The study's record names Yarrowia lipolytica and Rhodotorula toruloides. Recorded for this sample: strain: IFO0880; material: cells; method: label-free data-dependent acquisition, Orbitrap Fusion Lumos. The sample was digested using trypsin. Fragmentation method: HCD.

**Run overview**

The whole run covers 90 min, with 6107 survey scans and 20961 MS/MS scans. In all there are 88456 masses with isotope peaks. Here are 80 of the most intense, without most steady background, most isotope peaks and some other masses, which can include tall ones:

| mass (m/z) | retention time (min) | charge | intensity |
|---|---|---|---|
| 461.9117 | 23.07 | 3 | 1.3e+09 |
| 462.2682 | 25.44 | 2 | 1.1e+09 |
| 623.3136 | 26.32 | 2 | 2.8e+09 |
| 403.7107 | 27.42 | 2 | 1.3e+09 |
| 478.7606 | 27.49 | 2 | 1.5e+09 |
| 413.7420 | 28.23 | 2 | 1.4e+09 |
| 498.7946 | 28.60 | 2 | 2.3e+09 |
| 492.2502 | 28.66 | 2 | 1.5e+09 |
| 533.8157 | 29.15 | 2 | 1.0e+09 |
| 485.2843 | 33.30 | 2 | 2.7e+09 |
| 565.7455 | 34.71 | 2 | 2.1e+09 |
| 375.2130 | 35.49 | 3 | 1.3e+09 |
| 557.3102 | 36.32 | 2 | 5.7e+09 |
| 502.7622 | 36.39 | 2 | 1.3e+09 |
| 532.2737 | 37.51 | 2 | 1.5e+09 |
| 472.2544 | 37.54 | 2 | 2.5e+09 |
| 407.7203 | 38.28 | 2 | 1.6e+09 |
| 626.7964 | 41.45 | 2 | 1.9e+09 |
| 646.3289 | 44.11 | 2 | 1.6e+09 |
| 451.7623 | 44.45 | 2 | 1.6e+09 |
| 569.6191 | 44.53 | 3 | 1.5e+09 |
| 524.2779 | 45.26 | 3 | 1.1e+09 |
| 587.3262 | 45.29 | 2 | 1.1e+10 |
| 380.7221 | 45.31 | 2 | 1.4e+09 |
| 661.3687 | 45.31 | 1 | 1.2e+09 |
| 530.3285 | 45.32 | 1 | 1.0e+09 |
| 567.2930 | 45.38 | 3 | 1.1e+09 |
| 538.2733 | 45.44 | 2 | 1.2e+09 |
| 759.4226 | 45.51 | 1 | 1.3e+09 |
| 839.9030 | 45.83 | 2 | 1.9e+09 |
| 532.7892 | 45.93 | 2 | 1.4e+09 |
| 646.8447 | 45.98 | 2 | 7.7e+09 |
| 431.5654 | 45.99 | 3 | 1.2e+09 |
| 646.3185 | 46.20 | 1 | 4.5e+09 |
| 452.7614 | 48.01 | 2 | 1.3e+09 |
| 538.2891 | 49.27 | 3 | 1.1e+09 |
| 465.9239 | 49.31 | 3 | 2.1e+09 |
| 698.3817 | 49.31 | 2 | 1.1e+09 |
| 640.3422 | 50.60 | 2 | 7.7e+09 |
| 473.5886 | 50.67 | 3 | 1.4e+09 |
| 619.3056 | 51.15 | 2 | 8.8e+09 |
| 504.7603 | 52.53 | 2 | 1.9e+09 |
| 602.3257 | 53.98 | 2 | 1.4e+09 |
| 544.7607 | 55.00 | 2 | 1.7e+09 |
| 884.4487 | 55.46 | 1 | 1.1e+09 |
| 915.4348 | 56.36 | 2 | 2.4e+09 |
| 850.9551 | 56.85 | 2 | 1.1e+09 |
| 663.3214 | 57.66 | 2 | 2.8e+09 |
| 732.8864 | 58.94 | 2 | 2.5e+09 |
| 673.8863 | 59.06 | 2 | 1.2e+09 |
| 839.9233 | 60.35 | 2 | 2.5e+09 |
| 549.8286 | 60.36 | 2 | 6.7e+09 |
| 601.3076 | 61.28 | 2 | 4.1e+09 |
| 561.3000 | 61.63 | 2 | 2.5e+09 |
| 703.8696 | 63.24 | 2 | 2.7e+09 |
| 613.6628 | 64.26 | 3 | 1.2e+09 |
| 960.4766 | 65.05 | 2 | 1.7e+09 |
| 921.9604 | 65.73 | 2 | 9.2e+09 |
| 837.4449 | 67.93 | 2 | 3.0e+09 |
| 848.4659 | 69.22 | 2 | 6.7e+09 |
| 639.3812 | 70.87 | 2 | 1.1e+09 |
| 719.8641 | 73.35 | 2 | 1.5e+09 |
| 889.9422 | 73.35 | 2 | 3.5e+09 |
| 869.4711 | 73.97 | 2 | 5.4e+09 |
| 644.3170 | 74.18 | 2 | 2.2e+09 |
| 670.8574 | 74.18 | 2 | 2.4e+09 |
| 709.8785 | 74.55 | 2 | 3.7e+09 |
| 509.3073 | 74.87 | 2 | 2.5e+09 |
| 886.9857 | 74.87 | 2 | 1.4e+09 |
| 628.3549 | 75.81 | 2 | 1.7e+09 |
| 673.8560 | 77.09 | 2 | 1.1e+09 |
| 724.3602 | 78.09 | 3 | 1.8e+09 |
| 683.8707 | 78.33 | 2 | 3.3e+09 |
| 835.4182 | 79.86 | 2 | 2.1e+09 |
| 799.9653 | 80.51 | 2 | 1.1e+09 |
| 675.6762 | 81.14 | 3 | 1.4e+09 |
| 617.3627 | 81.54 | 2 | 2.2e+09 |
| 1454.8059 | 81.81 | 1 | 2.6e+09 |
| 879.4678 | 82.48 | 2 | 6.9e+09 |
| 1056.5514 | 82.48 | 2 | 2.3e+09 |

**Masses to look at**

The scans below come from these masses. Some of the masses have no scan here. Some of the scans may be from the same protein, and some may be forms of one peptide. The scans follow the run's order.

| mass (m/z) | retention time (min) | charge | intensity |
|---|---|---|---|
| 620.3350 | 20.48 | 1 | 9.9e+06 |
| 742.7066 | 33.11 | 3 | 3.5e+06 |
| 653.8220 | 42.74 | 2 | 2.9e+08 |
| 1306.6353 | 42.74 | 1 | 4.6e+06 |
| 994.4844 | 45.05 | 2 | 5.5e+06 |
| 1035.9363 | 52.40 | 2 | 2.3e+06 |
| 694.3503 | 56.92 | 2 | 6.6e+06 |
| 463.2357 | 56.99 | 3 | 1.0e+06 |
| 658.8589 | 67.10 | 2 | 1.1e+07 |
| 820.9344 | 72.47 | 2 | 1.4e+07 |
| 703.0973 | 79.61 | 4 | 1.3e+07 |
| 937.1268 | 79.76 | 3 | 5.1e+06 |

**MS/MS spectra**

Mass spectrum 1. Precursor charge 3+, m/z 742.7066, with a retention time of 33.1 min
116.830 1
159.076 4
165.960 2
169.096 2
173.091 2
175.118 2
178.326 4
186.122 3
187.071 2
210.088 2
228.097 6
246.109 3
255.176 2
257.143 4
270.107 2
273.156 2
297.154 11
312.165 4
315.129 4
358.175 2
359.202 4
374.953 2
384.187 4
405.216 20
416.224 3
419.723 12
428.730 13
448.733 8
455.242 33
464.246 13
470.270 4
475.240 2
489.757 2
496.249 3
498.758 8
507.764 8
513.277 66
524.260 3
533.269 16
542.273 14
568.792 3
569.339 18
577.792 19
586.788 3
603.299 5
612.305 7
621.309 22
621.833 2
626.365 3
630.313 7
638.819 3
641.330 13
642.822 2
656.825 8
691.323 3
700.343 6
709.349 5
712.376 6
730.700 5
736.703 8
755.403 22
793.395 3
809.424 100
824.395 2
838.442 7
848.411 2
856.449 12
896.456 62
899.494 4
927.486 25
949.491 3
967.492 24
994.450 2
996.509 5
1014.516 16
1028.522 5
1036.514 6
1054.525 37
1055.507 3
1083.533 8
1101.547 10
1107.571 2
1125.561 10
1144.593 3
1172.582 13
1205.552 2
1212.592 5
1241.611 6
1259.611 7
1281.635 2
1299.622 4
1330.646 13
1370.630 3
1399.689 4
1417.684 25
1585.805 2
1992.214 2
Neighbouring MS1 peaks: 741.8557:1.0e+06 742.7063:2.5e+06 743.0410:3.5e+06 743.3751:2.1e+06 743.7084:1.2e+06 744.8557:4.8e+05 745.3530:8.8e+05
Fragment annotation: 175.118 = y1 +R, 359.202 = y3 +PS, 416.224 = y4 +G, 513.277 = y5 +P, 257.143 = y5++, 641.330 = y6 +Q, 712.376 = y7 +A, 809.424 = y8 +P, 405.216 = y8++, 896.456 = y9 +S, 448.733 = y9++, 967.492 = y10 +A, 1054.525 = y11 +S, 1125.561 = y12 +A, 1212.592 = y13 +S, 1299.622 = y14 +S, 470.270 = b4, 569.339 = b5 +V, 626.365 = b6 +G, 755.403 = b7 +E, 856.449 = b8 +T, 428.730 = b8++, 927.486 = b9 +A, 464.246 = b9++, 1014.516 = b10 +S, 507.764 = b10++, 1101.547 = b11 +S, 1172.582 = b12 +A, 1259.611 = b13 +S, 630.313 = b13++, 1330.646 = b14 +A, 1417.684 = b15 +S, 709.349 = b15++, 793.395 = b17++ +PA, 496.249 = y5-NH3, 312.165 = y6-H2O++, 949.491 = y10-H2O, 475.240 = y10-H2O++, 1036.514 = y11-H2O, 838.442 = b8-H2O, 419.723 = b8-H2O++, 455.242 = b9-H2O++, 996.509 = b10-H2O, 498.758 = b10-H2O++, 1083.533 = b11-H2O, 542.273 = b11-H2O++, 577.792 = b12-H2O++, 1241.611 = b13-H2O, 621.309 = b13-H2O++, 656.825 = b14-H2O++, 1399.689 = b15-H2O, 700.343 = b15-H2O++, 848.411 = b18-H2O++, 899.494 = a9, 1144.593 = a12, 736.703 = parent-H2O+++, 159.076 = int(AS), 169.096 = int(PA), 173.091 = int(TA), 187.071 = int(GE), 228.097 = int(ASS-H2O), 246.109 = int(ASS), 297.154 = int(PAQ), 384.187 = int(SPAQ)
Peptide call: RAELVGETASSASASPAQPGPSR 99%

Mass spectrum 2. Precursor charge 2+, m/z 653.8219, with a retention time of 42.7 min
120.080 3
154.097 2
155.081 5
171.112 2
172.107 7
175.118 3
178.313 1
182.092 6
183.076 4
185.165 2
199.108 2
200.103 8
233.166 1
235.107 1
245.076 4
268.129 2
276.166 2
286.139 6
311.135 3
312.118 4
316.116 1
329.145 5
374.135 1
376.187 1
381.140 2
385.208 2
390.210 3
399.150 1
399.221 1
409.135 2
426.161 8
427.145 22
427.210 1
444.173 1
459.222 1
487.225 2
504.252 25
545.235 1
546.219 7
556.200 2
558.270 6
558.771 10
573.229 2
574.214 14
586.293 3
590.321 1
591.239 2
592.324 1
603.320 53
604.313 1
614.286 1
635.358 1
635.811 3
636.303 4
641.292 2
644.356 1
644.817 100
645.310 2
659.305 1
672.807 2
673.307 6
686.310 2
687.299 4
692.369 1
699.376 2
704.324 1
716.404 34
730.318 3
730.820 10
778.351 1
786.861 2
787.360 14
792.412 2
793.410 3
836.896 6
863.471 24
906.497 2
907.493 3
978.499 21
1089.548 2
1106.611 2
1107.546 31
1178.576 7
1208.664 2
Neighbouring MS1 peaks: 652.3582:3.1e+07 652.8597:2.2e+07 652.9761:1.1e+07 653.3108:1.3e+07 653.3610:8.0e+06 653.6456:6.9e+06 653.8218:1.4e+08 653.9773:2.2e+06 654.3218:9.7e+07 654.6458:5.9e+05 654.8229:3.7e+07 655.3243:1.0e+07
Fragment annotation: 175.118 = y1 +R, 276.166 = y2 +T, 390.210 = y3 +N, 504.252 = y4 +N, 603.320 = y5 +V, 716.404 = y6 +I, 863.471 = y7 +F, 978.499 = y8 +D, 1107.546 = y9 +E, 1178.576 = y10 +A, 200.103 = b2 +QA, 329.145 = b3 +E, 444.173 = b4 +D, 591.239 = b5 +F, 704.324 = b6 +I, 487.225 = y4-NH3, 586.293 = y5-NH3, 699.376 = y6-NH3, 182.092 = b2-H2O, 183.076 = b2-NH3, 311.135 = b3-H2O, 312.118 = b3-NH3, 426.161 = b4-H2O, 427.145 = b4-NH3, 573.229 = b5-H2O, 574.214 = b5-NH3, 686.310 = b6-H2O, 687.299 = b6-NH3, 172.107 = a2, 644.817 = parent-H2O++, 645.310 = parent-NH3++, 245.076 = int(ED), 316.116 = int(AED), 376.187 = int(DFI), 120.080 = immonium F
Peptide call: QAEDFIVNNTR 99%

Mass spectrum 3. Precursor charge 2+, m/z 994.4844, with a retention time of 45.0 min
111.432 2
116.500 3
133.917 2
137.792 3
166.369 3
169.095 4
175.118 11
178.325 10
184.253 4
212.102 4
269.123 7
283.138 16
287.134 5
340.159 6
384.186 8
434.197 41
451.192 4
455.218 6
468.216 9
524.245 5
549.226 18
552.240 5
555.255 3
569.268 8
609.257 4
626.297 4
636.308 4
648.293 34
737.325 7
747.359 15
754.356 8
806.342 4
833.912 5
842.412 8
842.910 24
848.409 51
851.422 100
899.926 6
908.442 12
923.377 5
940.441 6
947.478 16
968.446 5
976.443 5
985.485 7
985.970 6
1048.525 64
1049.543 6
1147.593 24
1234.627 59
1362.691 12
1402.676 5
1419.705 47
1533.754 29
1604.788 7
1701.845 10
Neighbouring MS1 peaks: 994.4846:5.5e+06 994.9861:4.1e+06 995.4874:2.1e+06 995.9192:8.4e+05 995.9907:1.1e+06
Fragment annotation: 175.118 = y1 +R, 434.197 = y4 +GSD, 549.226 = y5 +D, 648.293 = y6 +V, 747.359 = y7 +V, 848.409 = y8 +T, 947.478 = y9 +V, 1048.525 = y10 +T, 1147.593 = y11 +V, 1234.627 = y12 +S, 1362.691 = y13 +Q, 1419.705 = y14 +G, 1533.754 = y15 +N, 1604.788 = y16 +A, 1701.845 = y17 +P, 851.422 = y17++, 908.442 = y18++ +N, 287.134 = b3 +ATN, 384.186 = b4 +P, 455.218 = b5 +A, 569.268 = b6 +N, 626.297 = b7 +G, 754.356 = b8 +Q, 940.441 = b10 +SV, 1402.676 = y14-NH3, 842.412 = y17-H2O++, 842.910 = y17-NH3++, 899.926 = y18-NH3++, 269.123 = b3-H2O, 552.240 = b6-NH3, 609.257 = b7-NH3, 737.325 = b8-NH3, 985.485 = parent-H2O++, 985.970 = parent-NH3++, 169.095 = int(PA), 212.102 = int(NP), 283.138 = int(NPA), 340.159 = int(PANG), 468.216 = int(PANGQ), 555.255 = int(PANGQS)
Peptide call: ATNPANGQSVTVTVVDGSDR 99%

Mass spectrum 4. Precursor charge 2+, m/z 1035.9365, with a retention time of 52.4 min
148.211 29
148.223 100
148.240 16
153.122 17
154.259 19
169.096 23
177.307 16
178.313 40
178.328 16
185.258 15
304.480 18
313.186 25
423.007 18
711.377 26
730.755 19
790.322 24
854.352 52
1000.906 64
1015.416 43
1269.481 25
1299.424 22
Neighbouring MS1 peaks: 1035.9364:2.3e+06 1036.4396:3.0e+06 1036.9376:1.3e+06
Fragment annotation: none
Peptide call: no confident match

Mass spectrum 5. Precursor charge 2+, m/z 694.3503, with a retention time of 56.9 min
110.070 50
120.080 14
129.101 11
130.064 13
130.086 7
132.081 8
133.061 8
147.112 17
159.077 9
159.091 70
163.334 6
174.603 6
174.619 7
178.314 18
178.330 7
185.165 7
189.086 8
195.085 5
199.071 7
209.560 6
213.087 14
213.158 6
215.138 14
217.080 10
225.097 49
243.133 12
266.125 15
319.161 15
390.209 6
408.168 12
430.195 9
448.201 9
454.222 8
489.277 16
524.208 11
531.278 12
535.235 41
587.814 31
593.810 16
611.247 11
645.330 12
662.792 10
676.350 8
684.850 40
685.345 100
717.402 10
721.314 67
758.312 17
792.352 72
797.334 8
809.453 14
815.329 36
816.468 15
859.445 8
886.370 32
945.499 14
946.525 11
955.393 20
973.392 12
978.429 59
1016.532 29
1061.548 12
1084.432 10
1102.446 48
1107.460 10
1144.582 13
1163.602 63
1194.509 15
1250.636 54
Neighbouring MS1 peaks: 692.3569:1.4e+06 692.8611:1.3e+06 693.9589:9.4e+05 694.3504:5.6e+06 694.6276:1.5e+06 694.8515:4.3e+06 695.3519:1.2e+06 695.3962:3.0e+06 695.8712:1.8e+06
Fragment annotation: 489.277 = y4, 717.402 = y6 +ID, 816.468 = y7 +V, 945.499 = y8 +E, 1016.532 = y9 +A, 1163.602 = y10 +F, 1250.636 = y11 +S, 225.097 = b2 +HS, 685.345 = parent-H2O++, 430.195 = int(DQVS), 110.070 = immonium H, 120.080 = immonium F
Peptide call: HSFAEVIDQVSR 99%
Likely also present: HQEESFGASEWAWSEGDK/3 at m/z 693.96, with 147.112 = y1, 266.125 = b2, 319.161 = y3, 448.201 = y4, 524.208 = b4, 535.235 = y5, 721.314 = y6, 758.312 = b6, 792.352 = y7, 815.329 = b7, 886.370 = b8, 978.429 = y8, 1102.446 = b10, 1194.509 = y10

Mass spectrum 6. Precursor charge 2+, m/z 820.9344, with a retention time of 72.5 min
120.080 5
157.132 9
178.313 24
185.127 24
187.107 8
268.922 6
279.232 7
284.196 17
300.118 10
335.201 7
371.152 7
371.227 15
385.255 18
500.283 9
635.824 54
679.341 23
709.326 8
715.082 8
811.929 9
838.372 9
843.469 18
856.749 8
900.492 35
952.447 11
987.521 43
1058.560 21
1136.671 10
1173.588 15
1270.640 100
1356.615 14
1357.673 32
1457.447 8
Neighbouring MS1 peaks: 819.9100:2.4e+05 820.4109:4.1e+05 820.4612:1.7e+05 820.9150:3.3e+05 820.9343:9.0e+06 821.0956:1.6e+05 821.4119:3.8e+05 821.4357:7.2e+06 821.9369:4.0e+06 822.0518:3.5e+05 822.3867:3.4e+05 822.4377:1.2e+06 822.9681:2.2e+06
Fragment annotation: 385.255 = y3 +LPR, 500.283 = y4 +D, 843.469 = y7 +PFV, 900.492 = y8 +G, 987.521 = y9 +S, 1058.560 = y10 +A, 1173.588 = y11 +D, 1270.640 = y12 +P, 635.824 = y12++, 1357.673 = y13 +S, 679.341 = y13++, 185.127 = b2 +LA, 284.196 = b3 +V, 371.227 = b4 +S, 157.132 = a2, 811.929 = parent-H2O++, 187.107 = int(VS), 300.118 = int(SPD), 120.080 = immonium F
Peptide call: LAVSPDASGPFVDLPR 99%

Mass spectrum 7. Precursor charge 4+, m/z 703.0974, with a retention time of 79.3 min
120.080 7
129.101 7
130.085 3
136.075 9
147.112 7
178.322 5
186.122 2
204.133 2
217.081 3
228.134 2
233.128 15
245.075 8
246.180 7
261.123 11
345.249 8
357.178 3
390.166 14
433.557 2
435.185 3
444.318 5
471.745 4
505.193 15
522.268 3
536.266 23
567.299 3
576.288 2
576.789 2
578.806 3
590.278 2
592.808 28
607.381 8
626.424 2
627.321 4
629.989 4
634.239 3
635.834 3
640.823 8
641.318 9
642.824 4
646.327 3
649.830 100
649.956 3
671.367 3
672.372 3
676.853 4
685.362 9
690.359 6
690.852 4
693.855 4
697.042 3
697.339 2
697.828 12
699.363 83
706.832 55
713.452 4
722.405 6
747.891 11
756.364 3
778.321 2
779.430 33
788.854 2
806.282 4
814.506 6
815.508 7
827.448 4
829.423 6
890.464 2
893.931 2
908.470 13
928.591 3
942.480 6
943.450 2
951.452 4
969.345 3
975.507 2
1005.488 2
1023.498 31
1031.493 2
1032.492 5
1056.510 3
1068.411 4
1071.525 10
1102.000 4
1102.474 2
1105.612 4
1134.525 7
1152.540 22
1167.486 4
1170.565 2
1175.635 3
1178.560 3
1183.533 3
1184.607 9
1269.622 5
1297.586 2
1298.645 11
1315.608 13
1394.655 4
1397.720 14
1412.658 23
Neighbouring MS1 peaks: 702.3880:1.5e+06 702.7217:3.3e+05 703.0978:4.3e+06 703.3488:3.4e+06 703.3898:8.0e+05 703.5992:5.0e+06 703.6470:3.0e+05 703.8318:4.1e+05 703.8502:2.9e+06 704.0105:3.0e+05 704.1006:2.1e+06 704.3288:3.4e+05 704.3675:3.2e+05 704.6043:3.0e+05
Fragment annotation: 147.112 = y1 +K, 246.180 = y2 +V, 345.249 = y3 +V, 444.318 = y4 +V, 607.381 = y5 +Y, 722.405 = y6 +D, 779.430 = y7 +G, 908.470 = y8 +E, 1023.498 = y9 +D, 1152.540 = y10 +E, 1315.608 = y11 +Y, 1412.658 = y12 +P, 706.832 = y12++, 756.364 = y13++ +V, 567.299 = b5, 827.448 = b7 +FL, 942.480 = b8 +D, 471.745 = b8++, 1071.525 = b9 +E, 536.266 = b9++, 1184.607 = b10 +L, 592.808 = b10++, 1298.645 = b11 +N, 649.830 = b11++, 433.557 = b11+++, 1397.720 = b12 +V, 699.363 = b12++, 747.891 = b13++ +P, 829.423 = b14++ +Y, 951.452 = b16++ +ED, 1102.000 = b19++ +EGD, 1183.533 = b20++ +Y, 129.101 = y1-H2O, 130.085 = y1-NH3, 890.464 = y8-H2O, 1005.488 = y9-H2O, 1134.525 = y10-H2O, 1297.586 = y11-H2O, 1394.655 = y12-H2O, 697.828 = y12-H2O++, 697.339 = b6-NH3, 640.823 = b11-H2O++, 641.318 = b11-NH3++, 690.359 = b12-H2O++, 690.852 = b12-NH3++, 217.081 = int(DE-CO), 228.134 = int(LN), 233.128 = int(PY-CO), 245.075 = int(DE), 261.123 = int(PY), 357.178 = int(ELN), 390.166 = int(PYE), 435.185 = int(GDYV), 505.193 = int(PYED), 634.239 = int(PYEDE), 120.080 = immonium F, 136.075 = immonium Y
Peptide call: KPGHFFLDELNVPYEDEGDYVVVK 99%

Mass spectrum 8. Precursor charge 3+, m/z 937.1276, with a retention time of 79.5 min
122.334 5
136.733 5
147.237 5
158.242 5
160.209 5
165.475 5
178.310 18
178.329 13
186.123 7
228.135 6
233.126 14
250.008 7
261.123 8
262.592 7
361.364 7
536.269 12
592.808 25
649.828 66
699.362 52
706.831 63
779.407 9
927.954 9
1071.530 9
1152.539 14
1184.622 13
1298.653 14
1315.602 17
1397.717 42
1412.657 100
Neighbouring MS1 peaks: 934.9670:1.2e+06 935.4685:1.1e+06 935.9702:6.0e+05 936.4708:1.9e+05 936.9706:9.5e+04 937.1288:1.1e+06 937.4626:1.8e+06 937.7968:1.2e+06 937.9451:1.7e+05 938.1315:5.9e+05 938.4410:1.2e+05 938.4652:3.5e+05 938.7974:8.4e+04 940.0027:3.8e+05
The same neutral mass as scan 7, in a different charge state and at about the same time. Recurring here: scan 7's b11, b11++, b12, b12++, y10, y11, y12 and y12++.
Fragment annotation: 1152.539 = y10, 1315.602 = y11 +Y, 1412.657 = y12 +P, 706.831 = y12++, 1071.530 = b9, 536.269 = b9++, 592.808 = b10++ +L, 1298.653 = b11 +N, 649.828 = b11++, 1397.717 = b12 +V, 699.362 = b12++, 228.135 = int(LN), 233.126 = int(PY-CO), 261.123 = int(PY)
Peptide call: KPGHFFLDELNVPYEDEGDYVVVK 90%

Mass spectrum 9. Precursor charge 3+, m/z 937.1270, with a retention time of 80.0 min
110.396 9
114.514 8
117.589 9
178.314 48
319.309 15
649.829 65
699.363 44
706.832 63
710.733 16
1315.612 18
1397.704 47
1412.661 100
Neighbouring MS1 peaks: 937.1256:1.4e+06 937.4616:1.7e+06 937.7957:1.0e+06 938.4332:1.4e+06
Same neutral mass as scan 7, in a different charge state. Recurring here: that scan's b11++, b12, b12++, y11, y12 and y12++.
Fragment annotation: 1315.612 = y11, 1412.661 = y12 +P, 706.832 = y12++, 649.829 = b11++, 1397.704 = b12 +V, 699.363 = b12++
Peptide call: KPGHFFLDELNVPYEDEGDYVVVK 60%

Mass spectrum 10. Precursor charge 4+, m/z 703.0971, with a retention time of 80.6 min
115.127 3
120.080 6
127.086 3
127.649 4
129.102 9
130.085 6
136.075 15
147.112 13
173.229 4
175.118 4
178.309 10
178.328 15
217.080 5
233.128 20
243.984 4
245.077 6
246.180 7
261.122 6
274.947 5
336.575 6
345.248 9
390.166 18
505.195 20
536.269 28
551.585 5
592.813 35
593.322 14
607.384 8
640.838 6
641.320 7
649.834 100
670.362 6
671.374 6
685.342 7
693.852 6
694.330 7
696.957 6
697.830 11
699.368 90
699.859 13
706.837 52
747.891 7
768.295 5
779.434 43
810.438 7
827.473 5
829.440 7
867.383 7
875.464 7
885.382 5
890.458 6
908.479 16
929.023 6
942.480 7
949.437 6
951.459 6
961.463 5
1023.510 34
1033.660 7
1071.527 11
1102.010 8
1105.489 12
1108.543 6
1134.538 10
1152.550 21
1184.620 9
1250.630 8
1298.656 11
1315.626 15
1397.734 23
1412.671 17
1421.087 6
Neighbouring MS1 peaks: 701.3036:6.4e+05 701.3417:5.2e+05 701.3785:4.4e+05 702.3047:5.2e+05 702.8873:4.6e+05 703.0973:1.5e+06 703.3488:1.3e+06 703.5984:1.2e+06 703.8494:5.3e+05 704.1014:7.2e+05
Same precursor as scan 7. Shared peaks include that scan's y5, y7, y8, y9, y10, y11, y12 and y12++.
Fragment annotation: 147.112 = y1 +K, 246.180 = y2 +V, 345.248 = y3 +V, 607.384 = y5 +YV, 779.434 = y7 +GD, 908.479 = y8 +E, 1023.510 = y9 +D, 1152.550 = y10 +E, 1315.626 = y11 +Y, 1412.671 = y12 +P, 706.837 = y12++, 827.473 = b7, 942.480 = b8 +D, 1071.527 = b9 +E, 536.269 = b9++, 1184.620 = b10 +L, 592.813 = b10++, 1298.656 = b11 +N, 649.834 = b11++, 1397.734 = b12 +V, 699.368 = b12++, 747.891 = b13++ +P, 829.440 = b14++ +Y, 951.459 = b16++ +ED, 1102.010 = b19++ +EGD, 129.102 = y1-H2O, 130.085 = y1-NH3, 890.458 = y8-H2O, 1134.538 = y10-H2O, 697.830 = y12-H2O++, 810.438 = b7-NH3, 640.838 = b11-H2O++, 641.320 = b11-NH3++, 245.077 = int(DE), 390.166 = int(PYE), 505.195 = int(PYED), 120.080 = immonium F, 136.075 = immonium Y
Peptide call: KPGHFFLDELNVPYEDEGDYVVVK 99%

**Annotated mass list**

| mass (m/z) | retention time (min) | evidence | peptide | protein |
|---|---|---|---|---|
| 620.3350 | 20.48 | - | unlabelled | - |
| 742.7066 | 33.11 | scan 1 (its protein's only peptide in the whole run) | RAELVGETASSASASPAQPGPSR | Uncharacterized protein (A0A2T0A052) (rests on one peptide) |
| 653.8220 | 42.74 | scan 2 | QAEDFIVNNTR | Thiazole biosynthetic enzyme (A0A0K3CNT2) |
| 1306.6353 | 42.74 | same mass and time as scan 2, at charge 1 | QAEDFIVNNTR | Thiazole biosynthetic enzyme (A0A0K3CNT2) |
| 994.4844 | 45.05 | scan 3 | ATNPANGQSVTVTVVDGSDR | BY PROTMAP: gi|472581616|gb|EMS19344.1| expansin family protein [Rhodosporidium toruloides NP11] gi|647403033|emb|CDR49207.1| RHTO0S24e00716g1_1 [Rhodosporidium toruloides] (A0A0K3CK29) |
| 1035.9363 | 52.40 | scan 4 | unlabelled | - |
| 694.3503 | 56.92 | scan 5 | HSFAEVIDQVSR | E3 ubiquitin-protein ligase (A0A0K3CEZ9) |
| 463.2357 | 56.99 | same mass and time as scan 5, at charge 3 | HSFAEVIDQVSR | E3 ubiquitin-protein ligase (A0A0K3CEZ9) |
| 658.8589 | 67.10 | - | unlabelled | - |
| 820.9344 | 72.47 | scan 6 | LAVSPDASGPFVDLPR | E3 ubiquitin-protein ligase (A0A0K3CEZ9) |
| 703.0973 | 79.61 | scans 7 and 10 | KPGHFFLDELNVPYEDEGDYVVVK | Thiazole biosynthetic enzyme (A0A0K3CNT2) |
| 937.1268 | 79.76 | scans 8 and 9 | KPGHFFLDELNVPYEDEGDYVVVK | Thiazole biosynthetic enzyme (A0A0K3CNT2) |

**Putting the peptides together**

- Scans 2, 7, 8 and 10: 2 peptides of Thiazole biosynthetic enzyme (FGENESH: predicted gene_9.38, A0A0K3CNT2). These scans cover residues 166-189 and 302-312 of its 383 residues. Scan 9 may belong here too.
- Scans 5 and 6: 2 peptides of E3 ubiquitin-protein ligase (FGENESH: predicted gene_6.311, A0A0K3CEZ9). These scans cover residues 409-420 and 1098-1113 of its 2024 residues.